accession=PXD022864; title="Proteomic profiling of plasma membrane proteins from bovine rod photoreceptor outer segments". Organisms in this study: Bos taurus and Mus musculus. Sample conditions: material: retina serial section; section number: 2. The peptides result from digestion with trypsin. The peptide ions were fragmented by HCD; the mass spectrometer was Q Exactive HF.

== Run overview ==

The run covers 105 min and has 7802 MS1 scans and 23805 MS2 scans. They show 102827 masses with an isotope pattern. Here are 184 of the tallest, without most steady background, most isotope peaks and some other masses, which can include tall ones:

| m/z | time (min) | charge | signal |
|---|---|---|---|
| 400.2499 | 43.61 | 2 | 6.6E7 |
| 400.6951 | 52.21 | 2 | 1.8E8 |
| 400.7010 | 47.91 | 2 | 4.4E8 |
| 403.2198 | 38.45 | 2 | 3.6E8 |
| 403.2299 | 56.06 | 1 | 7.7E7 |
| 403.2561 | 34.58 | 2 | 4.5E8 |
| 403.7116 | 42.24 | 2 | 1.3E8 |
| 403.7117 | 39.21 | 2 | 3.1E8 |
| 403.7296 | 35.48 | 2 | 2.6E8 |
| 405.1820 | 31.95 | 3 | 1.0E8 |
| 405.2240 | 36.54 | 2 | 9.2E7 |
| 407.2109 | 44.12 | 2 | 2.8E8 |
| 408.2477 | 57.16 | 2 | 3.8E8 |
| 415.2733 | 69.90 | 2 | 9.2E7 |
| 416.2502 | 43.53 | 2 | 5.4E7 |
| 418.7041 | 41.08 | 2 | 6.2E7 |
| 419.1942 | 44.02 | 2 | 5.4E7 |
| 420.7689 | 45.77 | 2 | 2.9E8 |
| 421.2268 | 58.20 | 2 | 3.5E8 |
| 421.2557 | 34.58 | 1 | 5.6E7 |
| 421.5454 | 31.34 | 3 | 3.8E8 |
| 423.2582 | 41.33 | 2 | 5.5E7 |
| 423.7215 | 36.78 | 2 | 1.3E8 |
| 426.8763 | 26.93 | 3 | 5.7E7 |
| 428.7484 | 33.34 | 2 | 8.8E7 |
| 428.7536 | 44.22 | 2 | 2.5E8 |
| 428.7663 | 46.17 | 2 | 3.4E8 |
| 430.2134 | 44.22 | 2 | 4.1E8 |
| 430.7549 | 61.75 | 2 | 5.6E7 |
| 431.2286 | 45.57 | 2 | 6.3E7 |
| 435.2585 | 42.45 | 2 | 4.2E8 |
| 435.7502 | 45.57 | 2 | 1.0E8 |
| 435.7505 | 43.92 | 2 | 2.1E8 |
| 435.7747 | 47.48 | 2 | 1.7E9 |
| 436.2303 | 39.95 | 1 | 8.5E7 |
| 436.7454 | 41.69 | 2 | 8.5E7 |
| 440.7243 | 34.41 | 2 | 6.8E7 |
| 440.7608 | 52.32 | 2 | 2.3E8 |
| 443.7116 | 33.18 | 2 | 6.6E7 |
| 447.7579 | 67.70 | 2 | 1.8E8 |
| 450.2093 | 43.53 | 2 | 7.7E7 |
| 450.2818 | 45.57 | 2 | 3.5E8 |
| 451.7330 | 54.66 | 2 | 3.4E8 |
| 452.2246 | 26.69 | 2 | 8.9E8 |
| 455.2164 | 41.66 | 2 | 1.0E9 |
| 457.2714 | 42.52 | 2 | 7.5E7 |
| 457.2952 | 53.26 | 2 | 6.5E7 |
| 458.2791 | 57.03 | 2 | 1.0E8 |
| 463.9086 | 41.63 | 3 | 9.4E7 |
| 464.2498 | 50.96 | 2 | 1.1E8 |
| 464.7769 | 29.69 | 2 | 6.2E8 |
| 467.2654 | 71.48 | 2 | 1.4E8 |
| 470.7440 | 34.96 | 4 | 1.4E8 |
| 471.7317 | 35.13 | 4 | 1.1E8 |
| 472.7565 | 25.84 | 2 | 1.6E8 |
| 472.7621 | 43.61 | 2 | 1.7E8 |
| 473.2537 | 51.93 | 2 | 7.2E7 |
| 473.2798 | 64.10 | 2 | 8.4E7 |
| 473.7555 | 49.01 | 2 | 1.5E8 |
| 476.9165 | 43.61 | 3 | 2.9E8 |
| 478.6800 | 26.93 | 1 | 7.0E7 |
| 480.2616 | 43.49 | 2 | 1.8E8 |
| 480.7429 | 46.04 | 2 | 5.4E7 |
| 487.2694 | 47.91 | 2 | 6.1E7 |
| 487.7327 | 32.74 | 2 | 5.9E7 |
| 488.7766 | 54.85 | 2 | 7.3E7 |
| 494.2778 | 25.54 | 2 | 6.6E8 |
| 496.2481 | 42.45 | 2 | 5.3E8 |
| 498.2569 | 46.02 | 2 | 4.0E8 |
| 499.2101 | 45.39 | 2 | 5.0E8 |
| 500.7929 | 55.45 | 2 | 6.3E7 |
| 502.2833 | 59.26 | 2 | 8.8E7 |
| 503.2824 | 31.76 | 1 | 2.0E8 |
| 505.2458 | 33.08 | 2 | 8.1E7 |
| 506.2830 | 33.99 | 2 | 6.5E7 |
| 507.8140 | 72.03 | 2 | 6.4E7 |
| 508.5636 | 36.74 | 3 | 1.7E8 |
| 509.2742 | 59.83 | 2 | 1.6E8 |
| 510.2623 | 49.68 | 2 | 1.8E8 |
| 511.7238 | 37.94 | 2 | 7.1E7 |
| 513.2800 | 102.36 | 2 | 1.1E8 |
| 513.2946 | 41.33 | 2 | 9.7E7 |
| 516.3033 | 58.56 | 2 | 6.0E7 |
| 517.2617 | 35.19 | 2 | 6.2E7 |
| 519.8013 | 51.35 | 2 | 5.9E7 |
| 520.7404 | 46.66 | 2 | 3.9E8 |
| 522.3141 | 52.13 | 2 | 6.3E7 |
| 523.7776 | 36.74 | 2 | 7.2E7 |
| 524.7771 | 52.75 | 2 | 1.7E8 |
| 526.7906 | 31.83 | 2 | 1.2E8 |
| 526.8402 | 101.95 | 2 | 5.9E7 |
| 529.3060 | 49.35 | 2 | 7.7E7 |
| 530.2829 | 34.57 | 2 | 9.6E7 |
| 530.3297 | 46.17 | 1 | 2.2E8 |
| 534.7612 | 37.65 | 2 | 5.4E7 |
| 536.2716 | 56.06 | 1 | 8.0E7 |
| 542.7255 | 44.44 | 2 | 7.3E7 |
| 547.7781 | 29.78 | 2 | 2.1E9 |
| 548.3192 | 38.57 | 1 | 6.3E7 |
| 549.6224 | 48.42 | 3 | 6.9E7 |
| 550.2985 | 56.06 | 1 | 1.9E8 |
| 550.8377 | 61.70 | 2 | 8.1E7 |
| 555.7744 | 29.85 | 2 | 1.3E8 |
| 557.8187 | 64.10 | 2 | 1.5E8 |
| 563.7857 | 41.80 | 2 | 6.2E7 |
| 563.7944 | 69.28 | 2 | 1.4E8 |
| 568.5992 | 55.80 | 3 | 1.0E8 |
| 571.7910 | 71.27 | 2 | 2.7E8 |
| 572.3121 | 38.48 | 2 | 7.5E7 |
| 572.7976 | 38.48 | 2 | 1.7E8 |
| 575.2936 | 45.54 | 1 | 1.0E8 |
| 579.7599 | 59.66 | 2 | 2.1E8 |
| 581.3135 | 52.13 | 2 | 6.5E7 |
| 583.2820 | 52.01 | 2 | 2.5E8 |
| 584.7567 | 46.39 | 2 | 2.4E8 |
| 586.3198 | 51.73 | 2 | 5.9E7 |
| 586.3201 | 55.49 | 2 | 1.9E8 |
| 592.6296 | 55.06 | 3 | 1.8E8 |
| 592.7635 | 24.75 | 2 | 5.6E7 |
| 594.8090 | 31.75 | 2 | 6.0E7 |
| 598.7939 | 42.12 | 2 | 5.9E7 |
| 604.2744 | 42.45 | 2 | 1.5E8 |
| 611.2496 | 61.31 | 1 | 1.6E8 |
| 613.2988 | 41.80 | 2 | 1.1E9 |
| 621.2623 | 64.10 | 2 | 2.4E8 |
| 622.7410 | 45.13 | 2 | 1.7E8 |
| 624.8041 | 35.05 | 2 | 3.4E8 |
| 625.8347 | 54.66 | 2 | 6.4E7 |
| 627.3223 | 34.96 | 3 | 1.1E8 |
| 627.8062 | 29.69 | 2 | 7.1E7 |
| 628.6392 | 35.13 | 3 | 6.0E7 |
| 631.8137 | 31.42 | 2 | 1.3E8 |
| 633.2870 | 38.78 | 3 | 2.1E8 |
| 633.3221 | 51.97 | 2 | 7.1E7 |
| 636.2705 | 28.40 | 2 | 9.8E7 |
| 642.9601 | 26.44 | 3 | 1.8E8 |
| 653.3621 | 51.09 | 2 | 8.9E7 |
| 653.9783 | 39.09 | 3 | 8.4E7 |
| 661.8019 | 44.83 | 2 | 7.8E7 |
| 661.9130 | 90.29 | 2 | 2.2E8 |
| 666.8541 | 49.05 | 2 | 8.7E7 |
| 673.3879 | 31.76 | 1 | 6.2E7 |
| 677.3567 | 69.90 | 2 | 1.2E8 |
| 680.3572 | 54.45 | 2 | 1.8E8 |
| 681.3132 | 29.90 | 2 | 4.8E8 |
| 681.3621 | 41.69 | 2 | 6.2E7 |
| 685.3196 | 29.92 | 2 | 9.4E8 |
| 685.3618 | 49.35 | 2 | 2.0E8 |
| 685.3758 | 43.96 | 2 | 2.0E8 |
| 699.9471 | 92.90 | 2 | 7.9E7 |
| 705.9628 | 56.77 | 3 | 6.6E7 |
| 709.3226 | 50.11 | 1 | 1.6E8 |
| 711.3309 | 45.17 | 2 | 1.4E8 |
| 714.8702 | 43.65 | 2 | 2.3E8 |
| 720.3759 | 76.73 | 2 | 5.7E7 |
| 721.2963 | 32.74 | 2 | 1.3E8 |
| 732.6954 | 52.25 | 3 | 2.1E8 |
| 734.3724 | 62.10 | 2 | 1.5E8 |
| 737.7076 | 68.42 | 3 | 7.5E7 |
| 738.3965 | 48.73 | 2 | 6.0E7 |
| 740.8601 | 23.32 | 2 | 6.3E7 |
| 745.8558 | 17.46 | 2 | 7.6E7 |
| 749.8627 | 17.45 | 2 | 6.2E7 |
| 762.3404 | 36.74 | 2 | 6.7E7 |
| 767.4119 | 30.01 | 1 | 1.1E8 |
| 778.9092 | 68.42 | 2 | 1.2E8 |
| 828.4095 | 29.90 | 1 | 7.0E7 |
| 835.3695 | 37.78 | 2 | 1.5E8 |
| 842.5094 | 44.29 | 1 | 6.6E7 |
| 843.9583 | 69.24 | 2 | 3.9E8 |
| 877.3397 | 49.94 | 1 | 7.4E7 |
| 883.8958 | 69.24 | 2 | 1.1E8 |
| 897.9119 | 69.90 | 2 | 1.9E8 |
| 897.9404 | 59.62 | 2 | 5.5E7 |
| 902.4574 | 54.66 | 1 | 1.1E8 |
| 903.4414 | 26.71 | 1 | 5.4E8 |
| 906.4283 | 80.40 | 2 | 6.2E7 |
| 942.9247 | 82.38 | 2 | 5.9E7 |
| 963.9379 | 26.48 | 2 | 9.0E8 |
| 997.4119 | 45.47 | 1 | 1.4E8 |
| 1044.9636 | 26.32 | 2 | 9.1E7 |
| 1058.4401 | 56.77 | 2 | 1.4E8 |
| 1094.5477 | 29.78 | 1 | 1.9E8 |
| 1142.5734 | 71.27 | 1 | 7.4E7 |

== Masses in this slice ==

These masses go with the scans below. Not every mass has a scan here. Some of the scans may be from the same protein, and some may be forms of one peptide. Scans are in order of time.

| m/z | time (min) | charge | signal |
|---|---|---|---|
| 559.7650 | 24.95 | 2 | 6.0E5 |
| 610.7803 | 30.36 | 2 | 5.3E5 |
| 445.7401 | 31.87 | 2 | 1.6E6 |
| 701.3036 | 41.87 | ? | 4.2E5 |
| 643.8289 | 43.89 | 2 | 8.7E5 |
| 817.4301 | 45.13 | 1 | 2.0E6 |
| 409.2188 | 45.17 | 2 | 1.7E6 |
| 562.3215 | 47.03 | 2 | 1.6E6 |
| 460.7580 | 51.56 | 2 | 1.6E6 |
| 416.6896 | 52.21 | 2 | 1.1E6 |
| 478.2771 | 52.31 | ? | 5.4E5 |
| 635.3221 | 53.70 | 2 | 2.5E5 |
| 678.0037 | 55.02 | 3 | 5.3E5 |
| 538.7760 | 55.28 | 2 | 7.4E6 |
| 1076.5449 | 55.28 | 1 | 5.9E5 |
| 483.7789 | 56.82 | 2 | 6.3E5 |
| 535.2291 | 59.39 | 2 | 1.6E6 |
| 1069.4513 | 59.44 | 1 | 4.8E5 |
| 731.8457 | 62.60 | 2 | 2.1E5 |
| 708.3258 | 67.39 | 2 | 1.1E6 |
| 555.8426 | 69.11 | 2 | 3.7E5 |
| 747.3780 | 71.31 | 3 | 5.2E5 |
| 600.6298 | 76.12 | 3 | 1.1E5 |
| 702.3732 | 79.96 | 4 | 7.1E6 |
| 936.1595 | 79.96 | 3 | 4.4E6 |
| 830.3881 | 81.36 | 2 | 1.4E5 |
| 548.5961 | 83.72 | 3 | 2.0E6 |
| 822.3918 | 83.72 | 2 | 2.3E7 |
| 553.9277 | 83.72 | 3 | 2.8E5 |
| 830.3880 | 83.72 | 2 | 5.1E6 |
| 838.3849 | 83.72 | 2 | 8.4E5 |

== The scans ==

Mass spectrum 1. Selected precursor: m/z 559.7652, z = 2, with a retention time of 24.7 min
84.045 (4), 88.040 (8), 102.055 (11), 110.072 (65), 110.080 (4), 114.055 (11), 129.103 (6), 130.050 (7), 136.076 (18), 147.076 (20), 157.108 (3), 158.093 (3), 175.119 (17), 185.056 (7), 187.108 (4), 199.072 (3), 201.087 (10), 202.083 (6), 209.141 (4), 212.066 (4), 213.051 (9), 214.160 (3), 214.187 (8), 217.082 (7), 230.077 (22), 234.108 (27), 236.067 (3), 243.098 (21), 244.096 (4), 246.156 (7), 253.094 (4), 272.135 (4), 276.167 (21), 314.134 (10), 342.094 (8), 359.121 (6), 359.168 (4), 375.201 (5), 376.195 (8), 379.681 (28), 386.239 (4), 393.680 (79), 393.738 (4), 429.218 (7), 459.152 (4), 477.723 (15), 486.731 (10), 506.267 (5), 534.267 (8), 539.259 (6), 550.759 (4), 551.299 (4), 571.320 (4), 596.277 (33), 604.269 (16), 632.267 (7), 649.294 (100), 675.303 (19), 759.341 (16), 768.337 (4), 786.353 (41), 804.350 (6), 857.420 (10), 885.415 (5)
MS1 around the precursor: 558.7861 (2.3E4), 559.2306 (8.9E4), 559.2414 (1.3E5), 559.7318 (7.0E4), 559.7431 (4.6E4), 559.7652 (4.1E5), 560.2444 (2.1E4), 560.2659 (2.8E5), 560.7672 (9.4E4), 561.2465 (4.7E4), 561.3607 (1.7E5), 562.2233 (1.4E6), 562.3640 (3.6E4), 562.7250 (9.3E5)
Best hit: RDYVDHVSQ
Assignment confidence: 99%
Matched peaks:
Q-NH3 immonium	84.045
D immonium	88.040
H immonium	110.072
y1-NH3	130.050
Y immonium	136.076
y1	147.076
internal VS	187.108
y2-NH3	217.082
y2	234.108
internal DH	253.094
b2	272.135
b6++	393.680
b8-H2O++	477.723
b8++	486.731
b4	534.267
precursor-H2O++	550.759
b5-NH3	632.267
b5	649.294
b6-H2O	768.337
b6	786.353
a7	857.420
b7	885.415

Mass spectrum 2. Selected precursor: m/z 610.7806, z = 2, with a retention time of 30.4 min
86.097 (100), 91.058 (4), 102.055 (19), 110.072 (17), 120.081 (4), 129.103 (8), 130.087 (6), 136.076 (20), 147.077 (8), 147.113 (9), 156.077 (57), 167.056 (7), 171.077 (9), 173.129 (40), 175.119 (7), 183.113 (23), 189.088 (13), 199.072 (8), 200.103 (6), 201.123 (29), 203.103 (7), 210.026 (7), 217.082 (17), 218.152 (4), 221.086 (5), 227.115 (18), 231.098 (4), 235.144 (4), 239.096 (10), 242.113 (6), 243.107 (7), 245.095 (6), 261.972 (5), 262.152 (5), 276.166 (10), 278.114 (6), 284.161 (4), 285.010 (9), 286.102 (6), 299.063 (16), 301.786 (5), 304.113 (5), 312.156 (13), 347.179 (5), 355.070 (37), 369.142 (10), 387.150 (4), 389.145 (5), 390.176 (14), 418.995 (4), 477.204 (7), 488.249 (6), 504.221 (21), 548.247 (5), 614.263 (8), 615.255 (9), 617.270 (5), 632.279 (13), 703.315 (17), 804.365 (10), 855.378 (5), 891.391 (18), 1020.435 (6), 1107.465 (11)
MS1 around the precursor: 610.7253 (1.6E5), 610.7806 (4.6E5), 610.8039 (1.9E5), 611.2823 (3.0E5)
Best hit: ISESTAQNYAH
Assignment confidence: 99%
Matched peaks:
L/I immonium	86.097
E immonium	102.055
H immonium	110.072
Y immonium	136.076
y1	156.077
internal ST-H2O	171.077
a2	173.129
b2-H2O	183.113
internal ST	189.088
internal SE-H2O	199.072
internal AQ	200.103
b2	201.123
internal SE	217.082
y2	227.115
internal QN	243.107
internal NY	278.114
internal SES-H2O	286.102
internal SES	304.113
b3-H2O	312.156
y3	390.176
y4	504.221
y5-NH3	615.255
y5	632.279
y6	703.315
y7	804.365
y8	891.391
y9	1020.435
y10	1107.465

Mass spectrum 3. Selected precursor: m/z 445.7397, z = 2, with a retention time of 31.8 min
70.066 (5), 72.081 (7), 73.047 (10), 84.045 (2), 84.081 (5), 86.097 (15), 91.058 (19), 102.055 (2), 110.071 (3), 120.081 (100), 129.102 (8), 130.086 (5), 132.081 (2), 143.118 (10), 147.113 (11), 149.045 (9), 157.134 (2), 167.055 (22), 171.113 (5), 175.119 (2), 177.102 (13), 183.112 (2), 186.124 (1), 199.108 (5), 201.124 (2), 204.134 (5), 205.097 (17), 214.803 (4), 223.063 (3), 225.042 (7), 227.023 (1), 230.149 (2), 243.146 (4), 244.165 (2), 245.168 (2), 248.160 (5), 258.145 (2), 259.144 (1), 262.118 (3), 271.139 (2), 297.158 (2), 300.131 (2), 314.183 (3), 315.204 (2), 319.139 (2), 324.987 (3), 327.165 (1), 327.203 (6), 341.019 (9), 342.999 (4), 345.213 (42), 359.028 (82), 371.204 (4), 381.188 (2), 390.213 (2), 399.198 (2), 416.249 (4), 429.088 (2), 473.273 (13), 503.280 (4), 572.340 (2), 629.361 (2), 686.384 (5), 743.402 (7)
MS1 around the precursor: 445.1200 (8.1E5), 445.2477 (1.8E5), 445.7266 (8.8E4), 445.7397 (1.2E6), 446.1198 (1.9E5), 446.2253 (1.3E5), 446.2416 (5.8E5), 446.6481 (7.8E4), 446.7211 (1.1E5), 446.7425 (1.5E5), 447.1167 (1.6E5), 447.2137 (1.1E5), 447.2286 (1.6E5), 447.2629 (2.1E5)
Best hit: FGGGVGAPTK
Assignment confidence: 99%
Matched peaks:
P immonium	70.066
V immonium	72.081
K-NH3 immonium	84.081
F immonium	120.081
y1-H2O	129.102
y1-NH3	130.086
y1	147.113
internal PT-CO	171.113
a2	177.102
internal PT	199.108
b2	205.097
y2-H2O	230.149
y2	248.160
b3	262.118
internal GGGV	271.139
b4	319.139
internal GAPT	327.165
y3-H2O	327.203
y3	345.213
y4	416.249
y5	473.273
y6	572.340
y7	629.361
y8	686.384
y9	743.402

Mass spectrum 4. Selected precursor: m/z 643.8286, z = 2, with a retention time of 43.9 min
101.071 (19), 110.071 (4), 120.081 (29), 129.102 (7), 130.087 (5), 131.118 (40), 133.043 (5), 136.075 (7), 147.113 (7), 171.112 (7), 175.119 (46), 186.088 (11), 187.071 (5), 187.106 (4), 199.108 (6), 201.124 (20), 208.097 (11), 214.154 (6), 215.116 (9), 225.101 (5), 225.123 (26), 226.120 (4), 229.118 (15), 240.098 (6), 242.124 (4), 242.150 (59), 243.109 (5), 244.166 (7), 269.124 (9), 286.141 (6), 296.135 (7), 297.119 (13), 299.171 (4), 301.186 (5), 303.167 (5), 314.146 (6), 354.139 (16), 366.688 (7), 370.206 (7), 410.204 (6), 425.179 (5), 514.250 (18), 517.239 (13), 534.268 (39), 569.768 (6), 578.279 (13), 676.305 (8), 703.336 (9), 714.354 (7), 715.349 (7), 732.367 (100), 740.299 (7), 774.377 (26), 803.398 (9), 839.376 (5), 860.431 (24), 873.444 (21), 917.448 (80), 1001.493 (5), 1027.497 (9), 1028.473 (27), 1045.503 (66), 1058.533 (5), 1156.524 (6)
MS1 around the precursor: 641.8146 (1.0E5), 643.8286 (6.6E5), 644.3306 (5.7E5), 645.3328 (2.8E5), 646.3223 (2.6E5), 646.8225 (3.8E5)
Best hit: LQQGGAPTPFDR
Assignment confidence: 99%
Matched peaks:
Q immonium	101.071
F immonium	120.081
internal PT-CO	171.112
y1	175.119
internal QG	186.088
internal PT	199.108
a2	214.154
b2-NH3	225.123
internal GAP	226.120
b2	242.150
internal QGG	243.109
internal QQG	314.146
y6++	366.688
b3	370.206
b4-NH3	410.204
y10-H2O++	514.250
y4-NH3	517.239
y4	534.268
y11-H2O++	578.279
y6-H2O	714.354
y6-NH3	715.349
y6	732.367
y7	803.398
y8	860.431
y9	917.448
y10-H2O	1027.497
y10-NH3	1028.473
y10	1045.503
y11-NH3	1156.524

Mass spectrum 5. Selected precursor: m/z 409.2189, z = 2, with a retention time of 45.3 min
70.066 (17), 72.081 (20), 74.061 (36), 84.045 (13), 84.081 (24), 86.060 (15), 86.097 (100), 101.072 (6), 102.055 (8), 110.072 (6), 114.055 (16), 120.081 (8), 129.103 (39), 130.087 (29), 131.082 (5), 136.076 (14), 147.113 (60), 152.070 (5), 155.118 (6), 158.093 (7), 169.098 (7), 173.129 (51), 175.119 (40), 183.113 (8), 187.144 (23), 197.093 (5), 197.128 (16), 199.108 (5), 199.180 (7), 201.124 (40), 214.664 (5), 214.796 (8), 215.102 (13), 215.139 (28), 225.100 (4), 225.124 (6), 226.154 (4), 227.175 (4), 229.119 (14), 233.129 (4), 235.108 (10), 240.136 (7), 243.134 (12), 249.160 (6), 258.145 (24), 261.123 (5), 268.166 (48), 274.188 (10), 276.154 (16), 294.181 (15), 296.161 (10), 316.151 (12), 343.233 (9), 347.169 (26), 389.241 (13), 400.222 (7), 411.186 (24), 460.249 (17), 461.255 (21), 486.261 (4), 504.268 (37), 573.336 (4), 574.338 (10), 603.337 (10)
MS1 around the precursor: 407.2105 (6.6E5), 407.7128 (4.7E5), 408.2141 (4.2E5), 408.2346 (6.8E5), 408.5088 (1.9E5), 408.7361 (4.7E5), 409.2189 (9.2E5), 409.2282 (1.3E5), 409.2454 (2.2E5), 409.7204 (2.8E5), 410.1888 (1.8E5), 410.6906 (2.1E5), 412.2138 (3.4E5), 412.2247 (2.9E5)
Best hit: (+42.01)-ATVDLEK
Assignment confidence: 99%
Matched peaks:
V immonium	72.081
T immonium	74.061
E-H2O immonium	84.045
K-NH3 immonium	84.081
a1	86.060
L/I immonium	86.097
E immonium	102.055
b1	114.055
y1-H2O	129.103
y1-NH3	130.087
y1	147.113
b2-H2O	197.093
b2	215.102
y2-H2O	258.145
y2	276.154
b3-H2O	296.161
internal TVD	316.151
y3	389.241
b4-H2O	411.186
y4-H2O	486.261
y4	504.268
y5	603.337

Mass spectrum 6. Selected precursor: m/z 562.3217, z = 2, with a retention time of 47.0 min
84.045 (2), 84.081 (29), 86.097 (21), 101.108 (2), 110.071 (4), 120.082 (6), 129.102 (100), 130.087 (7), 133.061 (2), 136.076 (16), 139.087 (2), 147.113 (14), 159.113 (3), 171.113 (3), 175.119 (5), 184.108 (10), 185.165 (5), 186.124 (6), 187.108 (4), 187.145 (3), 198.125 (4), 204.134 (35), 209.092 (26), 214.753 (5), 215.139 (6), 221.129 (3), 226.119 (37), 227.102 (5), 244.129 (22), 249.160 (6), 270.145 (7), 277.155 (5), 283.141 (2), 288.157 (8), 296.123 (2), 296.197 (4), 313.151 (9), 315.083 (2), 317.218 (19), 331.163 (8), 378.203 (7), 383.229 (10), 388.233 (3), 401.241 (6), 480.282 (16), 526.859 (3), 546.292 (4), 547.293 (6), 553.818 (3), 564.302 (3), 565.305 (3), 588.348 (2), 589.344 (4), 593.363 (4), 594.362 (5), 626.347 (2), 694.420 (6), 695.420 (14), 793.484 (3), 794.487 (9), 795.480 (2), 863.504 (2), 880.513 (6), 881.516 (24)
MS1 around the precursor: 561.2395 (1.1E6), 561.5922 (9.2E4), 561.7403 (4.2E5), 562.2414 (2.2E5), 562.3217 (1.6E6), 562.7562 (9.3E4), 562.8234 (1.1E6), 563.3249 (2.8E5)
Best hit: DKSVTIYLGK
Assignment confidence: 99%
Matched peaks:
K-NH3 immonium	84.081
L/I immonium	86.097
K immonium	101.108
y1-H2O	129.102
y1-NH3	130.087
Y immonium	136.076
y1	147.113
y2-H2O	186.124
y2-NH3	187.108
y2	204.134
b2-H2O	226.119
b2-NH3	227.102
b2	244.129
internal SVT-H2O	270.145
internal SVT	288.157
b3-H2O	313.151
y3	317.218
b3	331.163
internal TIY	378.203
internal SVTI	401.241
y4	480.282
y5	593.363
b6-H2O	626.347
y6	694.420
y7	793.484
y8	880.513

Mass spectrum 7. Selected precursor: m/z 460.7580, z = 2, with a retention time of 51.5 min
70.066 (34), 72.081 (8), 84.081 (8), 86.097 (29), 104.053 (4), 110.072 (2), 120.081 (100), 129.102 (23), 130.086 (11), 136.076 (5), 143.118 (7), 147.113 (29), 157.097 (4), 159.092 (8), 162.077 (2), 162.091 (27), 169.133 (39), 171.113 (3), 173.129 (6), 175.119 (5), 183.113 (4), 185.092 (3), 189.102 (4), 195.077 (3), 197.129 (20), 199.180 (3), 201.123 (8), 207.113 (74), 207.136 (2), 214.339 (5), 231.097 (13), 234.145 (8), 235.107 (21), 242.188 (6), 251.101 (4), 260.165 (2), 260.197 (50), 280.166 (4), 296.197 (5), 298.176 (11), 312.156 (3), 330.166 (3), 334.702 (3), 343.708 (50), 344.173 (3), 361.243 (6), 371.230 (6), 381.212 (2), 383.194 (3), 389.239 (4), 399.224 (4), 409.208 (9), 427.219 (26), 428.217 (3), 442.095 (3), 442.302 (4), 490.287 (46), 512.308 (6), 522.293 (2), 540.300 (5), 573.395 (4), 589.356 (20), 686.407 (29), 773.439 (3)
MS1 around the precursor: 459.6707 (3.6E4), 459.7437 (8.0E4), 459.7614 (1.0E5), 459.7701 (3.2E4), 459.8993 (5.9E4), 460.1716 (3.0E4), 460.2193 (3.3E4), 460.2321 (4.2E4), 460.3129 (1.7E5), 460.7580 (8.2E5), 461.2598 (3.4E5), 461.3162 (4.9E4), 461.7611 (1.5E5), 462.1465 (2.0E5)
Best hit: FSPVTELK
Assignment confidence: 99%
Matched peaks:
P immonium	70.066
V immonium	72.081
K-NH3 immonium	84.081
L/I immonium	86.097
F immonium	120.081
y1-H2O	129.102
y1-NH3	130.086
y1	147.113
internal SP-CO	157.097
internal PV-CO	169.133
internal VT-CO	173.129
internal VT-H2O	183.113
internal SP	185.092
internal PV	197.129
internal VT	201.123
a2	207.113
internal TE	231.097
b2	235.107
y2-H2O	242.188
y2	260.197
internal PVT-H2O	280.166
internal PVT	298.176
internal VTE-H2O	312.156
internal VTE	330.166
y6-H2O++	334.702
y6++	343.708
y3-H2O	371.230
y3	389.239
internal PVTE	427.219
y4	490.287
internal PVTEL	540.300
y5	589.356
y6	686.407
y7	773.439

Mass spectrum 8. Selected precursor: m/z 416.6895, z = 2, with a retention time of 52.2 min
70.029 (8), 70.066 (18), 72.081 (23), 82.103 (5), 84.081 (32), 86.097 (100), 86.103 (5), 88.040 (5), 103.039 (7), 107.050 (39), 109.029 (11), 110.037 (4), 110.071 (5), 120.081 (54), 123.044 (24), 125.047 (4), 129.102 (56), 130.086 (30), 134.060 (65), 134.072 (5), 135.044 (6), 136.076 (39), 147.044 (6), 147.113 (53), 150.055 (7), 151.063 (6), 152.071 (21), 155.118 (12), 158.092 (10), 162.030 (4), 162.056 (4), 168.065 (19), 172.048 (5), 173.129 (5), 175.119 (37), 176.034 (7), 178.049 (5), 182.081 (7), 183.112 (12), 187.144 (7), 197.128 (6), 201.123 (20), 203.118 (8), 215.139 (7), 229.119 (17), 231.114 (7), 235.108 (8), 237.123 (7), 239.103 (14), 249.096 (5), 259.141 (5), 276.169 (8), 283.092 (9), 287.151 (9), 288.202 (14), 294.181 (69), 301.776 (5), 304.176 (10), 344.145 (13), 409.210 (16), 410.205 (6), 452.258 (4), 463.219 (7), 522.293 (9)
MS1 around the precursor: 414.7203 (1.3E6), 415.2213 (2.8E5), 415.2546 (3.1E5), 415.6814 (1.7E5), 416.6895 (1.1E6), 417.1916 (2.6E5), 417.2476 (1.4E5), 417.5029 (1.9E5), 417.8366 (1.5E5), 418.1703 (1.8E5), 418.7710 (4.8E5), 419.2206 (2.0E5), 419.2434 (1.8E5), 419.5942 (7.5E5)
Best hit: no reliable match

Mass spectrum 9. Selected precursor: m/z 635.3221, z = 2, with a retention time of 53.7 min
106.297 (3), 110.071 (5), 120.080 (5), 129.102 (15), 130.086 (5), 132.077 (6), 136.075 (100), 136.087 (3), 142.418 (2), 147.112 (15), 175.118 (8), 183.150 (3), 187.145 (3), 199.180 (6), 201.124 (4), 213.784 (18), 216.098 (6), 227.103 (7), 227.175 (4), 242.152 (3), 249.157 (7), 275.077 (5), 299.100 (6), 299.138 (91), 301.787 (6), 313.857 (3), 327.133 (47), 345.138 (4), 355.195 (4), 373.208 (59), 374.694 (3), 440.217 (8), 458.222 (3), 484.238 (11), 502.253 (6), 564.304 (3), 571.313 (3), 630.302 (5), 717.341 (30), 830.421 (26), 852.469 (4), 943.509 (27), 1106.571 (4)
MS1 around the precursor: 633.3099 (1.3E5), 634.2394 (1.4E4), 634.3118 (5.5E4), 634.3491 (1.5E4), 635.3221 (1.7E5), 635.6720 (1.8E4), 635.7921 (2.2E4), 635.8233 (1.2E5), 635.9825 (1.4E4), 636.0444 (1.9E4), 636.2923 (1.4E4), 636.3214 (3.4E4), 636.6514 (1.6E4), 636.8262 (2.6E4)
Best hit: YYLLSQEPEK
Assignment confidence: 99%
Matched peaks:
y1-H2O	129.102
y1-NH3	130.086
Y immonium	136.075
y1	147.112
internal LL-CO	199.180
internal LS	201.124
internal SQ	216.098
internal EP	227.103
internal LL	227.175
a2	299.138
b2	327.133
internal SQE	345.138
y3-H2O	355.195
y3	373.208
b3	440.217
internal LSQE	458.222
y4-H2O	484.238
y4	502.253
y5	630.302
y6	717.341
y7	830.421
y8	943.509
y9	1106.571

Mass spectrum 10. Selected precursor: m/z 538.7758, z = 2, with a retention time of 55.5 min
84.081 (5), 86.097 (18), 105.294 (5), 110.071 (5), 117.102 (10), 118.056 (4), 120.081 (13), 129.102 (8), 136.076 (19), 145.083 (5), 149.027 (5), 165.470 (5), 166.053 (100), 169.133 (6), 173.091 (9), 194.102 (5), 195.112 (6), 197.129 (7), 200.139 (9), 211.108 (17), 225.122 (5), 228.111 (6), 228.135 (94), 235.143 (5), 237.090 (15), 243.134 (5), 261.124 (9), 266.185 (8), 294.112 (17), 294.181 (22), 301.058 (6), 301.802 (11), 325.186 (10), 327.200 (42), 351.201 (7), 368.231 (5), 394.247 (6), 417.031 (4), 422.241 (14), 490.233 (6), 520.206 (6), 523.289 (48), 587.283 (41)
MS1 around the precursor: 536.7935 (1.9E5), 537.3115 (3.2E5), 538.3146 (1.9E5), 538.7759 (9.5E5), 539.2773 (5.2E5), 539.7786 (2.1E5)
Best hit: VQVYPPVGAM(+15.99)
Assignment confidence: 99%
Matched peaks:
Y immonium	136.076
y1	166.053
internal PV-CO	169.133
y2-CH4SO	173.091
internal PP	195.112
internal PV	197.129
a2	200.139
b2-NH3	211.108
b2	228.135
y2	237.090
internal YP	261.124
y3	294.112
internal PPV	294.181
internal PVGA	325.186
b3	327.200
internal PPVG	351.201
internal PPVGA	422.241
y5	490.233
y6-CH4SO	523.289
y6	587.283

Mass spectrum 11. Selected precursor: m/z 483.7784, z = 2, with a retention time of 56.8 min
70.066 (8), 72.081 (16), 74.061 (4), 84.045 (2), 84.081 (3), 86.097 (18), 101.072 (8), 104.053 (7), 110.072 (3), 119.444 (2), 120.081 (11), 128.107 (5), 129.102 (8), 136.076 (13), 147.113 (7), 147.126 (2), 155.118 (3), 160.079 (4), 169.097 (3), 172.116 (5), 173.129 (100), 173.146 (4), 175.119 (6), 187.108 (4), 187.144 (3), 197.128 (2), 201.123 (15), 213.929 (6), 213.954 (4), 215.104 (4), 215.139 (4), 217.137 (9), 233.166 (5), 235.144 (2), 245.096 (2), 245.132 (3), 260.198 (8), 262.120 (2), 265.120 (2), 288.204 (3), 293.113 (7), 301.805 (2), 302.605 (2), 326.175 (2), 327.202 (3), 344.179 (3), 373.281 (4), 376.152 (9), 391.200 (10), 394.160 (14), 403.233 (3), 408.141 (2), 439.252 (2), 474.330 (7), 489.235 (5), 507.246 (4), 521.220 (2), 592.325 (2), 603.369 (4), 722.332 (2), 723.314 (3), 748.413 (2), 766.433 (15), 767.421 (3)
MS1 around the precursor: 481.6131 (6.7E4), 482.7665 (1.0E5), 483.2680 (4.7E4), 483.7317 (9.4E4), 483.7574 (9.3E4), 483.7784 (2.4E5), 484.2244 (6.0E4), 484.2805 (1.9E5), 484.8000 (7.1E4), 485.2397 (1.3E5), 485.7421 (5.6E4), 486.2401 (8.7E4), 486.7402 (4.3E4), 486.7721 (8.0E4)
Best hit: TVYETLLK
Assignment confidence: 99%
Matched peaks:
V immonium	72.081
a1	74.061
E-H2O immonium	84.045
K-NH3 immonium	84.081
L/I immonium	86.097
y1-H2O	129.102
Y immonium	136.076
y1	147.113
a2	173.129
internal TL-CO	187.144
internal TL-H2O	197.128
b2	201.123
internal TL	215.139
y2	260.198
internal YE-CO	265.120
internal YE	293.113
internal ETL	344.179
y3	373.281
internal YET-H2O	376.152
internal YET	394.160
y4	474.330
internal YETL	507.246
y5	603.369
y6	766.433

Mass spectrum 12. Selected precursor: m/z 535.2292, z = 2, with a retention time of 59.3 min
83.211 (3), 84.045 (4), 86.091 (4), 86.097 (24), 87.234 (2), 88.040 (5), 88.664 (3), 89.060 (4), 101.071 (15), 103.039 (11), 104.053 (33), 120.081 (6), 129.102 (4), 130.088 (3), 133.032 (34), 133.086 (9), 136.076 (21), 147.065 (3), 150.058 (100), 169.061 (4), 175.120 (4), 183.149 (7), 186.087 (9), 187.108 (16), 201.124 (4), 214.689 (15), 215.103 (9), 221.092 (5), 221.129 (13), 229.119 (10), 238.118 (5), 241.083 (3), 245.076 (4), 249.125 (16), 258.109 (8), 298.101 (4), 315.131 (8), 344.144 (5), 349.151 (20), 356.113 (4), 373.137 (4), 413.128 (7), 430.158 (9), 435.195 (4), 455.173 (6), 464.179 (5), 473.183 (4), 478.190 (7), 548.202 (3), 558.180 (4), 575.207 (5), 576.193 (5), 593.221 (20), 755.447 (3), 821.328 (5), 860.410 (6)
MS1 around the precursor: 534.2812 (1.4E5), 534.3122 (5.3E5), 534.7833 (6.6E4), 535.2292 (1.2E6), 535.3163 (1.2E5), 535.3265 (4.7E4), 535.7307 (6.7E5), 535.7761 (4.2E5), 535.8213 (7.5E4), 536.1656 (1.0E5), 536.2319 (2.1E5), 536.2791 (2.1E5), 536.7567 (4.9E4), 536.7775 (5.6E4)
Best hit: YGQEDIDVM
Assignment confidence: 99%
Matched peaks:
E-H2O immonium	84.045
L/I immonium	86.097
D immonium	88.040
Q immonium	101.071
M immonium	104.053
Y immonium	136.076
y1	150.058
internal GQ	186.087
internal DV-CO	187.108
internal DI-CO	201.124
internal DV	215.103
b2	221.092
internal DI	229.119
internal ED	245.076
y2	249.125
internal QE	258.109
internal GQE	315.131
internal DID	344.144
b3	349.151
internal QED	373.137
internal GQED	430.158
internal EDID	473.183
b4	478.190
b5-H2O	575.207
b5-NH3	576.193
b5	593.221
b7	821.328

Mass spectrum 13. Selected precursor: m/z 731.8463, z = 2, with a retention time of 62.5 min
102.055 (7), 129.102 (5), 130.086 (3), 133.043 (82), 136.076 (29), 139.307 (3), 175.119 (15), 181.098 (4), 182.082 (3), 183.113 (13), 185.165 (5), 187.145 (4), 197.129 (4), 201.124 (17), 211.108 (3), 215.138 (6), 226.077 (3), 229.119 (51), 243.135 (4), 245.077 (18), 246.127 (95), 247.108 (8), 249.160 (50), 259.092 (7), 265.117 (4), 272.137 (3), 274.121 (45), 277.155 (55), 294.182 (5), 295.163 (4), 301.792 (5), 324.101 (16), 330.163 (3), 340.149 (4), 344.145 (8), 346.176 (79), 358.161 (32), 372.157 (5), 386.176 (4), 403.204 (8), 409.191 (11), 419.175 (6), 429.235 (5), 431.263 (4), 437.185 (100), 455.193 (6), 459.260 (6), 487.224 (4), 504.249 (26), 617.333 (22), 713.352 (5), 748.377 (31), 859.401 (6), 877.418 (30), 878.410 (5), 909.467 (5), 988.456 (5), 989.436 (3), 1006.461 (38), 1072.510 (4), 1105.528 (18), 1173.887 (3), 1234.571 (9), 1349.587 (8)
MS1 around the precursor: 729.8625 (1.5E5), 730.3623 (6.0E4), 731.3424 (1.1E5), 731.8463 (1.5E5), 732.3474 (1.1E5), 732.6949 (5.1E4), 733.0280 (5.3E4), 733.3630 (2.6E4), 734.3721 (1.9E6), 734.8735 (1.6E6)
Best hit: IDEVEEMLTNNR
Assignment confidence: 99%
Matched peaks:
E immonium	102.055
y1	175.119
a2	201.124
b2-H2O	211.108
b2	229.119
y2-NH3	272.137
a3	330.163
b3-H2O	340.149
internal DEV	344.145
internal MLT	346.176
b3	358.161
y3-NH3	386.176
y3	403.204
y4-NH3	487.224
y4	504.249
y5	617.333
y6	748.377
y7-H2O	859.401
y7	877.418
y8-H2O	988.456
y8-NH3	989.436
y8	1006.461
y9	1105.528
y10	1234.571
y11	1349.587

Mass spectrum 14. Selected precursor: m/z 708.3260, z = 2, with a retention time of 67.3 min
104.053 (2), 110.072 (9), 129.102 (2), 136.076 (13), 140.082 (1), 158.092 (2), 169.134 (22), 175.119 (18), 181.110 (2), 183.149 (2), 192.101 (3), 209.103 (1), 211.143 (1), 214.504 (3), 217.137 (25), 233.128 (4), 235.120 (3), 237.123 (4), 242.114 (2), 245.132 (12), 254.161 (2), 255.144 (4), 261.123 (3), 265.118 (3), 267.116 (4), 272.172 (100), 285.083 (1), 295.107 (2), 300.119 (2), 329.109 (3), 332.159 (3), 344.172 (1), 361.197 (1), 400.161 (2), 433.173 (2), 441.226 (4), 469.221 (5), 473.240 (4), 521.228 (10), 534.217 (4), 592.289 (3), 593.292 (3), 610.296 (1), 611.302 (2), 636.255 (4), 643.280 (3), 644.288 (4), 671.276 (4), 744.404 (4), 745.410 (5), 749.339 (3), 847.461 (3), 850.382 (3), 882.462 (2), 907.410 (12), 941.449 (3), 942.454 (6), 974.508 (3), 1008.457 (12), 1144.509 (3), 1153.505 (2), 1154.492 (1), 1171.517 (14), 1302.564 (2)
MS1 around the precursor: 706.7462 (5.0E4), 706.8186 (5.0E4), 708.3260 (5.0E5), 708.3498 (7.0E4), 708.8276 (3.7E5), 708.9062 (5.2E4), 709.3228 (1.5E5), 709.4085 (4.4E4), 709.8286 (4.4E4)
Best hit: IMYTGTLDC(+57.02)WR
Assignment confidence: 99%
Matched peaks:
M immonium	104.053
Y immonium	136.076
y1-NH3	158.092
y1	175.119
a2	217.137
b2	245.132
y2-NH3	344.172
y2	361.197
y3	521.228
y4	636.255
y5	749.339
y6	850.382
y7	907.410
y8	1008.457
y9-H2O	1153.505
y9-NH3	1154.492
y9	1171.517
y10	1302.564

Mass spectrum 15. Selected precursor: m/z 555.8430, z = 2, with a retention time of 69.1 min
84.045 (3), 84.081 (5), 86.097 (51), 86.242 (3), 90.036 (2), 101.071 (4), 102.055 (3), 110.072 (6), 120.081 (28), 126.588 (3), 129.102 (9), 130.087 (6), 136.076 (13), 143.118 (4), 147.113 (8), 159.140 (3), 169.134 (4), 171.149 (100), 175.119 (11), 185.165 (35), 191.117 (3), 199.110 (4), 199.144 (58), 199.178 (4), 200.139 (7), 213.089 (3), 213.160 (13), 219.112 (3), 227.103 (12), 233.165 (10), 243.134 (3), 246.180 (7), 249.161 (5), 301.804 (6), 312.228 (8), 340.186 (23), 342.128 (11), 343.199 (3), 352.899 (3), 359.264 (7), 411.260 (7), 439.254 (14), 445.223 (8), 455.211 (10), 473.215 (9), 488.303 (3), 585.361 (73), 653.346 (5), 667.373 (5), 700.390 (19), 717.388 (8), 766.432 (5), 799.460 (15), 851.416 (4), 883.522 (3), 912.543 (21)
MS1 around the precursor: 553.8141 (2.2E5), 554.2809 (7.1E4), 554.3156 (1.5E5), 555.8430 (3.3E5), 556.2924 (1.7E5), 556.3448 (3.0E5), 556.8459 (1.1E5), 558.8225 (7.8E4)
Best hit: VVLVDPELVK
Assignment confidence: 99%
Matched peaks:
E-H2O immonium	84.045
K-NH3 immonium	84.081
L/I immonium	86.097
E immonium	102.055
y1-H2O	129.102
y1-NH3	130.087
y1	147.113
a2	171.149
internal VL-CO	185.165
internal PE-CO	199.110
b2	199.144
internal DP	213.089
internal VL	213.160
internal PE	227.103
internal EL	243.134
y2	246.180
b3	312.228
internal PEL	340.186
internal DPE	342.128
y3	359.264
internal PELV	439.254
internal DPEL	455.211
y4	488.303
y5	585.361
y6	700.390
y7	799.460
y8	912.543

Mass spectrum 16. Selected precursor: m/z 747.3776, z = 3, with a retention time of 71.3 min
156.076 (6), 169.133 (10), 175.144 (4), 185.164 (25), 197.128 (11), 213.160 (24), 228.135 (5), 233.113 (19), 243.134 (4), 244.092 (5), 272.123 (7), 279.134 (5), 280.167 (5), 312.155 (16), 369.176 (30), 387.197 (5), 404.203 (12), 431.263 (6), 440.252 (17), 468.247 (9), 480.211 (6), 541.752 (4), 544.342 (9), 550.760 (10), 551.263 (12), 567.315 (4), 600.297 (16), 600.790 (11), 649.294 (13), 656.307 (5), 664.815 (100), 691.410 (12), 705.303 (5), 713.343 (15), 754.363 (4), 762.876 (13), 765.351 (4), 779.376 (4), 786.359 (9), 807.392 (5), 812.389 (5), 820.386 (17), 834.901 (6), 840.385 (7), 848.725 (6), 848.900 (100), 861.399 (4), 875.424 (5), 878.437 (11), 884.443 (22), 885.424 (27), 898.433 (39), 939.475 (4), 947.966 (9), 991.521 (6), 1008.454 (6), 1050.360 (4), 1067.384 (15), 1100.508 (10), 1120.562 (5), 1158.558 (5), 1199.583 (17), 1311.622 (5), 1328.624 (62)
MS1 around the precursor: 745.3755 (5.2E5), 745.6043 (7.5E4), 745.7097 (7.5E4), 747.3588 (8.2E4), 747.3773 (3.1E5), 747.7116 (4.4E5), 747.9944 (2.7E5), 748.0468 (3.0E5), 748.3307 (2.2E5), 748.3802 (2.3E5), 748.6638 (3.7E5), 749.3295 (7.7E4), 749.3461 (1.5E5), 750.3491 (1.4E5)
Relative to scan 1, this peptide measures about 1121.60 Da heavier. Recurring here: that scan's b5, b6 and b7.
Best hit: RDYVDHVSQVEPVDGVVLVD
Assignment confidence: 99%
Matched peaks:
internal PV-CO	169.133
internal VL-CO	185.164
internal PV	197.128
internal VL	213.160
internal QV	228.135
y2	233.113
internal VDG	272.123
internal PVD	312.155
internal PVDG	369.176
internal PVDGV	468.247
b9-H2O++	541.752
b9++	550.760
b9++ iso1	551.263
internal PVDGVV	567.315
b10++	600.297
b5	649.294
b11-NH3++	656.307
b11++	664.815
b12++	713.343
b13-NH3++	754.363
b13++	762.876
b6	786.359
b14++	820.386
b15-NH3++	840.385
b15++	848.900
b7	885.424
b16++	898.433
b17++	947.966
b9	1100.508
precursor++	1120.562
b10	1199.583
b11	1328.624

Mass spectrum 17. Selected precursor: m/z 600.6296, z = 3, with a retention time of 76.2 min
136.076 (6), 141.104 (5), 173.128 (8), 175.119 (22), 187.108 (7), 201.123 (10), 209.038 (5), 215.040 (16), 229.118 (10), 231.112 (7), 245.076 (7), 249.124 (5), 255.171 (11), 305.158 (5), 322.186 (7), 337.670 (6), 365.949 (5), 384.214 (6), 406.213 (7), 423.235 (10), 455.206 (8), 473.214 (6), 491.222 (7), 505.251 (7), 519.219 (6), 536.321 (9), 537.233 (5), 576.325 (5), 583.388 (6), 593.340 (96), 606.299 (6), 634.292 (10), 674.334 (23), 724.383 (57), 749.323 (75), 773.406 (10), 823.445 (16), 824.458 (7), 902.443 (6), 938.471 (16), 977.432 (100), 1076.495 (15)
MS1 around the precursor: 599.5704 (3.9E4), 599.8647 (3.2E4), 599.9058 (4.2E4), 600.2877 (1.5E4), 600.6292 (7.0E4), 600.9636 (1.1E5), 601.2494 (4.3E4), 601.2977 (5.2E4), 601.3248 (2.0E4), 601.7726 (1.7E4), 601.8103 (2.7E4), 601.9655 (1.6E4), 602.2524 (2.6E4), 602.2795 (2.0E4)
Best hit: RYGQEDIDVMGLTFR
Assignment confidence: 99%
Matched peaks:
Y immonium	136.076
y1	175.119
internal DI-CO	201.123
internal DI	229.118
internal TF-H2O	231.112
internal ED	245.076
internal TF	249.124
y2-NH3	305.158
y2	322.186
y3-NH3	406.213
y3	423.235
b4	505.251
y4	536.321
y5-NH3	576.325
y5	593.340
a5	606.299
b5	634.292
y6	724.383
b6	749.323
y7	823.445
y8	938.471
b8	977.432
b9	1076.495

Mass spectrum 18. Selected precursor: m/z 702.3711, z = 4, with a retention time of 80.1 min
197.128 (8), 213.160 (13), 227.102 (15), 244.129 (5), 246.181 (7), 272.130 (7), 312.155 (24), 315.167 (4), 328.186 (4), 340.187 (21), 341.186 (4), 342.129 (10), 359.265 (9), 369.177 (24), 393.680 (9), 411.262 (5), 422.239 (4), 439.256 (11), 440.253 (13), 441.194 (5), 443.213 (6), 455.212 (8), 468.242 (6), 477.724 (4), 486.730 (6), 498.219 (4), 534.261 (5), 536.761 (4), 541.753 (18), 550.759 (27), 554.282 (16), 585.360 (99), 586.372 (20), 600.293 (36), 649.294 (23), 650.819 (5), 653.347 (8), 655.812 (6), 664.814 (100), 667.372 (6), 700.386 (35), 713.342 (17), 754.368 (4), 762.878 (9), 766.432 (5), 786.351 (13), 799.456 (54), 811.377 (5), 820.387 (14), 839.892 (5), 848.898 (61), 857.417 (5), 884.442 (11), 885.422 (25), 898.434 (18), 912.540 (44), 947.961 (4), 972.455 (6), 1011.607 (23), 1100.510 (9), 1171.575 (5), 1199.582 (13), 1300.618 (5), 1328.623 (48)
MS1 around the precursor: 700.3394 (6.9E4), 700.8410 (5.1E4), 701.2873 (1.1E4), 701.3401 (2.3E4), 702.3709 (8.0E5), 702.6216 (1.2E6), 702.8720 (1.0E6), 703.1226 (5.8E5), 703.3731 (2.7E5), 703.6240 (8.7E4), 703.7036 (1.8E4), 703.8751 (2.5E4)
Against scan 16, this peptide measures about 566.34 Da heavier. The peaks in common include scan 16's b11, b11++, b12++, b13++, b14++, b15++, b16++ and b17++. Shifted by that mass: that scan's y2 to 799.456 (y7 here).
Best hit: RDYVDHVSQVEPVDGVVLVDPELVK
Assignment confidence: 99%
Matched peaks:
internal PV	197.128
internal VL	213.160
internal EP	227.102
y2	246.181
internal PVD	312.155
internal VSQ	315.167
internal LVD	328.186
internal PEL	340.187
internal DPE	342.129
y3	359.265
internal PVDG	369.177
b6++	393.680
internal PELV	439.256
internal EPVD	441.194
b7++	443.213
internal DPEL	455.212
internal PVDGV	468.242
b8-H2O++	477.724
b8++	486.730
b4	534.261
b9-H2O++	541.753
b9++	550.759
y5	585.360
b10++	600.293
b5	649.294
b11-H2O++	655.812
b11++	664.814
y6	700.386
b12++	713.342
b13-NH3++	754.368
b13++	762.878
b6	786.351
y7	799.456
b14-H2O++	811.377
b14++	820.387
b15-H2O++	839.892
b15++	848.898
b7	885.422
b16++	898.434
y8	912.540
b17++	947.961
b8	972.455
y9	1011.607
b9	1100.510
b10	1199.582
a11	1300.618
b11	1328.623

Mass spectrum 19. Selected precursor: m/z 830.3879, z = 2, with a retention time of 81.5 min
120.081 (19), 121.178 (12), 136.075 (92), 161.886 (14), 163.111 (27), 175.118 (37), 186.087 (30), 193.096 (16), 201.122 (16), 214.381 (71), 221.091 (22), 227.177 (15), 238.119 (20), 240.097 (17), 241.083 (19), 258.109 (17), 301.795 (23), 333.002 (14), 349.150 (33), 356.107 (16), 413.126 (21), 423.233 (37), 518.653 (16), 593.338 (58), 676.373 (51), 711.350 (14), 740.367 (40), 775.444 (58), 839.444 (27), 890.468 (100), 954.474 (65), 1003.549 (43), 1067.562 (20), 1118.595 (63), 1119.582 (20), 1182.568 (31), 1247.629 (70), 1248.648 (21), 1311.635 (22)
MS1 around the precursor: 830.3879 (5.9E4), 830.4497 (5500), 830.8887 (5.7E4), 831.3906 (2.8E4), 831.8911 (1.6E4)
Compared with scan 17, the neutral mass is about 140.11 Da lighter. Recurring here: scan 17's y1, y3 and y5.
Best hit: YGQEDIDVM(+15.99)GLTFR
Assignment confidence: 99%
Matched peaks:
F immonium	120.081
Y immonium	136.075
y1	175.118
internal GQ	186.087
a2	193.096
b2	221.091
internal QE-H2O	240.097
internal QE	258.109
b3	349.150
y3	423.233
y5	593.338
y6-CH4SO	676.373
y12-H2O++	711.350
y6	740.367
y7-CH4SO	775.444
y7	839.444
y8-CH4SO	890.468
y8	954.474
y9-CH4SO	1003.549
y9	1067.562
y10	1182.568
y11-CH4SO	1247.629
y11	1311.635

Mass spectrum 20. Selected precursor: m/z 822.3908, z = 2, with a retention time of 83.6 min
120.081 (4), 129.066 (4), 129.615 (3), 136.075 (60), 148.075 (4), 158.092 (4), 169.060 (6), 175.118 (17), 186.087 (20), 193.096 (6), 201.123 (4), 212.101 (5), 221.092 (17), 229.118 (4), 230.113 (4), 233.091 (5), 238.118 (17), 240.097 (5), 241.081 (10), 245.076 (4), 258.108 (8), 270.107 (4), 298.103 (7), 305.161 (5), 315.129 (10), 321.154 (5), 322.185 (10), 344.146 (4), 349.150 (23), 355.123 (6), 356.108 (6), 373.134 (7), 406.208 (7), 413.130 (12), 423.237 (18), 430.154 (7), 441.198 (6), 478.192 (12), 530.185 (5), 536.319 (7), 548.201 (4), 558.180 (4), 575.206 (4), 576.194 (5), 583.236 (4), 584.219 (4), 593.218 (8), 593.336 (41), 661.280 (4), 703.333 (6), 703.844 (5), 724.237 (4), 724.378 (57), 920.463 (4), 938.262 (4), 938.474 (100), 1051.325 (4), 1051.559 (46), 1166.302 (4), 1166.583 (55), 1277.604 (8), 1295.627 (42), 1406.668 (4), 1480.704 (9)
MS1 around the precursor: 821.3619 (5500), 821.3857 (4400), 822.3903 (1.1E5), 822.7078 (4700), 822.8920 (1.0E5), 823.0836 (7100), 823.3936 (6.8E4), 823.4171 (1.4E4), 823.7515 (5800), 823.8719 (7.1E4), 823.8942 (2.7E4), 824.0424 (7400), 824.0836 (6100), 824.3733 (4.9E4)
Relative to scan 19, this peptide measures about 15.99 Da lighter. Shared peaks include that scan's b2, b3, y1, y3 and y5. Shifted by that mass: that scan's y6 to 724.378, y8 to 938.474, y9 to 1051.559, y10 to 1166.583, y11 to 1295.627.
Best hit: YGQEDIDVMGLTFR
Assignment confidence: 99%
Matched peaks:
F immonium	120.081
Y immonium	136.075
y1-NH3	158.092
y1	175.118
internal GQ	186.087
a2	193.096
internal DI-CO	201.123
b2	221.092
internal DI	229.118
internal QE-CO	230.113
internal QE-H2O	240.097
internal ED	245.076
internal QE	258.108
y2-NH3	305.161
internal GQE	315.129
a3	321.154
y2	322.185
internal DID	344.146
b3	349.150
internal QED-H2O	355.123
internal QED	373.134
y3-NH3	406.208
y3	423.237
internal GQED	430.154
b4	478.192
y4	536.319
b5-H2O	575.206
b5-NH3	576.194
b5	593.218
y5	593.336
y12-H2O++	703.333
y6	724.378
y8-H2O	920.463
y8	938.474
y9	1051.559
y10	1166.583
y11-H2O	1277.604
y11	1295.627
y12-NH3	1406.668
y13	1480.704

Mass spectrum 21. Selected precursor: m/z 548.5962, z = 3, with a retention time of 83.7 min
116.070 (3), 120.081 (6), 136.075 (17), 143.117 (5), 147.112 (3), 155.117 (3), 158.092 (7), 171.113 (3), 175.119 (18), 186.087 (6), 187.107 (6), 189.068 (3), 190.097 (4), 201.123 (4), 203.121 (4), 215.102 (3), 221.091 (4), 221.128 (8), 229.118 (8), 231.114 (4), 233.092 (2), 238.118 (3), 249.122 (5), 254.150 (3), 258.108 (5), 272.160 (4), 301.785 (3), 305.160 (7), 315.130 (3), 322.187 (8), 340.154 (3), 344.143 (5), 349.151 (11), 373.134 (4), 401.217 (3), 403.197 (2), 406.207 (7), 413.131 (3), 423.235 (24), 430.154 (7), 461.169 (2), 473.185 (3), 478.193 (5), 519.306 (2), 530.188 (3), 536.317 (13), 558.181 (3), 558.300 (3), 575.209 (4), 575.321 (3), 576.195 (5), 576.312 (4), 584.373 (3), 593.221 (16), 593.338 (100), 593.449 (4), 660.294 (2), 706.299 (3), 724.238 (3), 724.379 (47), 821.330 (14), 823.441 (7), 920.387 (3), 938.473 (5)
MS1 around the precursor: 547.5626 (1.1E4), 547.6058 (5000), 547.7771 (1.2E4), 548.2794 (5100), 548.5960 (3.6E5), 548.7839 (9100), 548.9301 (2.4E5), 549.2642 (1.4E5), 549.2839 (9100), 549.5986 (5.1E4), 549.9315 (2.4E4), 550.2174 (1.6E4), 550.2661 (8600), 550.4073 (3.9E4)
Same neutral mass as scan 20, in a different charge state and at about the same time. Shared peaks include that scan's b5, y1, y2, y3, y4, y5, y6 and y8.
Best hit: YGQEDIDVMGLTFR
Assignment confidence: 99%
Matched peaks:
F immonium	120.081
Y immonium	136.075
internal GL-CO	143.117
y1-NH3	158.092
internal GL	171.113
y1	175.119
internal GQ	186.087
internal DV-CO	187.107
internal MG	189.068
internal DI-CO	201.123
internal VM-CO	203.121
internal DV	215.102
b2	221.091
internal TF-CO	221.128
internal DI	229.118
internal VM	231.114
internal TF	249.122
internal GLT-H2O	254.150
internal QE	258.108
internal GLT	272.160
y2-NH3	305.160
internal GQE	315.130
y2	322.187
internal DID	344.143
b3	349.151
internal QED	373.134
internal MGLT	403.197
y3-NH3	406.207
y3	423.235
internal GQED	430.154
b4-NH3	461.169
internal EDID	473.185
b4	478.193
y4	536.317
b5-H2O	575.209
y5-H2O	575.321
b5-NH3	576.195
y5-NH3	576.312
b5	593.221
y5	593.338
b6	706.299
y6	724.379
b7	821.330
y7	823.441
b8	920.387
y8	938.473

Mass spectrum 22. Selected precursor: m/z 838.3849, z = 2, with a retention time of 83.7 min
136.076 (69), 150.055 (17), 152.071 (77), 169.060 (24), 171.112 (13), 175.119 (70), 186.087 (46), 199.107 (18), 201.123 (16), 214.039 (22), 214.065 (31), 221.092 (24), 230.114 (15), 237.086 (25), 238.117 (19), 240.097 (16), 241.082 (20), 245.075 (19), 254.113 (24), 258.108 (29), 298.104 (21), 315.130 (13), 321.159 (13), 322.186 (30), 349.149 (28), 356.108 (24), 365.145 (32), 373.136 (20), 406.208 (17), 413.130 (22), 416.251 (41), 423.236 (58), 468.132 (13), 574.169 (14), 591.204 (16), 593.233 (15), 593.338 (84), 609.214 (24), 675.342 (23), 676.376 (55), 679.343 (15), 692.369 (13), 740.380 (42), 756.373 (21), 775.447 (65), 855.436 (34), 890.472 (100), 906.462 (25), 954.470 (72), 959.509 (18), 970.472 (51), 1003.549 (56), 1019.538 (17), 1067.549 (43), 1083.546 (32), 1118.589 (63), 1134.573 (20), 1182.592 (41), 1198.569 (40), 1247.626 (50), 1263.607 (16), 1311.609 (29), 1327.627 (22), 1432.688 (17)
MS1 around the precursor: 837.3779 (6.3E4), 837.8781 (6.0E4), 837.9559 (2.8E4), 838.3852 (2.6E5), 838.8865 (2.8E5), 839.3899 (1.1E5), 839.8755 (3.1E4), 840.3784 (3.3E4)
Relative to scan 20, this peptide measures about 31.99 Da heavier. Shared peaks include that scan's b2, b3, y1, y2, y3 and y5. Shifted by that mass: that scan's y6 to 756.373, y8 to 970.472, y9 to 1083.546, y10 to 1198.569, y11 to 1327.627.
Best hit: YGQEDIDVM(+31.99)GLTFR
Assignment confidence: 90%
Matched peaks:
Y immonium	136.076
y1	175.119
b2	221.092
internal GQE	315.130
a3	321.159
y2	322.186
b3	349.149
internal QED	373.136
y3-NH3	406.208
y3	423.236
y5	593.338
y6	756.373
y7	855.436
y8	970.472
y9	1083.546
y10	1198.569
y11	1327.627

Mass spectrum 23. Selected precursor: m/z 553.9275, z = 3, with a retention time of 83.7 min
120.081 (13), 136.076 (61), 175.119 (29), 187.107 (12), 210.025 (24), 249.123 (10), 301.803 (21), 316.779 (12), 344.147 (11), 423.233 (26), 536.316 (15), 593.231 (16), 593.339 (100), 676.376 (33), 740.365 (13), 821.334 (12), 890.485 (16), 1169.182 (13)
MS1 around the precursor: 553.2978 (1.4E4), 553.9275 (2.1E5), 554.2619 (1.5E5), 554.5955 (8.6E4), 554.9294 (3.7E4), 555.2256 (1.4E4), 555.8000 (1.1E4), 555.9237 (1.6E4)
Same neutral mass as scan 19, at another charge, but 2 min later. The peaks in common include scan 19's y1, y3, y5 and y6.
Best hit: YGQEDIDVM(+15.99)GLTFR
Assignment confidence: 99%
Matched peaks:
F immonium	120.081
Y immonium	136.076
y1	175.119
internal TF	249.123
internal DID	344.147
y3	423.233
y4	536.316
b5	593.231
y5	593.339
y6-CH4SO	676.376
y6	740.365
b7	821.334

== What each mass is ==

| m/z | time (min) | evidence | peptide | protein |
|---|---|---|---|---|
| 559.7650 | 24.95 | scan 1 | RDYVDHVSQ | Sag |
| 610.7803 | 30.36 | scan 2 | ISESTAQNYAH | Pfkl |
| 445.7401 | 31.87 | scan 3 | FGGGVGAPTK | Wdr17 |
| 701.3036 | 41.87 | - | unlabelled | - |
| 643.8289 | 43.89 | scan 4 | LQQGGAPTPFDR | Pfkl |
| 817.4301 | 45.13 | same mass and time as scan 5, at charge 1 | (+42.01)-ATVDLEK | Pfkl |
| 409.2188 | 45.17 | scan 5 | (+42.01)-ATVDLEK | Pfkl |
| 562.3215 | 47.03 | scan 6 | DKSVTIYLGK | Sag |
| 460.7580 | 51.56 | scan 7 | FSPVTELK | Pfkl |
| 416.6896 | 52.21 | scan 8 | unlabelled | - |
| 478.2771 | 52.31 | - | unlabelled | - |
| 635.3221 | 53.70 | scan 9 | YYLLSQEPEK | Wdr17 |
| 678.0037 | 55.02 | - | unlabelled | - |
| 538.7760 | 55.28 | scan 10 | VQVYPPVGAM(+15.99) | Sag |
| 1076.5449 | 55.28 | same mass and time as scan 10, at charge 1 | VQVYPPVGAM(+15.99) | Sag |
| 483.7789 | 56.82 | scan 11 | TVYETLLK | Wdr17 |
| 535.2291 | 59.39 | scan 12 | YGQEDIDVM | Sag |
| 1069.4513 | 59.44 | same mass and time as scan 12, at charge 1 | YGQEDIDVM | Sag |
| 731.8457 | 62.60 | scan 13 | IDEVEEMLTNNR | Ndufs2 |
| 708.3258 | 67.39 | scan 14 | IMYTGTLDC(+57.02)WR | Slc25a4 (or a close relative) |
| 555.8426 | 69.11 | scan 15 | VVLVDPELVK | Sag |
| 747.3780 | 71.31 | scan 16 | RDYVDHVSQVEPVDGVVLVD | Sag |
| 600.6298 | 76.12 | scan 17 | RYGQEDIDVMGLTFR | Sag |
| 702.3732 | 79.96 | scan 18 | RDYVDHVSQVEPVDGVVLVDPELVK | Sag |
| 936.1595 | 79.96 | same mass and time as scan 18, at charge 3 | RDYVDHVSQVEPVDGVVLVDPELVK | Sag |
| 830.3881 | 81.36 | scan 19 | YGQEDIDVM(+15.99)GLTFR | Sag |
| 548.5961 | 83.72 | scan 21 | YGQEDIDVMGLTFR | Sag |
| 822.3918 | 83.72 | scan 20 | YGQEDIDVMGLTFR | Sag |
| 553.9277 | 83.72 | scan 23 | YGQEDIDVM(+15.99)GLTFR | Sag |
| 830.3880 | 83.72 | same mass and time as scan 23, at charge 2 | YGQEDIDVM(+15.99)GLTFR | Sag |
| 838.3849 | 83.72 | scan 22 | YGQEDIDVM(+31.99)GLTFR | Sag |

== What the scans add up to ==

- Scans 1, 6, 10, 12, 15, 16, 17, 18, 19, 20, 21, 22 and 23: 9 peptides of S-arrestin (Sag, P20443). These scans cover residues 20-54, 67-81 and 89-98 of its 403 residues.
- Scans 2, 4, 5 and 7: 4 peptides of ATP-dependent 6-phosphofructokinase, liver type (Pfkl, P12382). These scans cover residues 2-8, 145-155, 661-672 and 719-726 of its 780 residues.
- Scans 3, 9 and 11: 3 peptides of WD repeat domain 17 (Wdr17, E9Q271). These scans cover residues 806-815, 1101-1110 and 1238-1245 of its 1322 residues.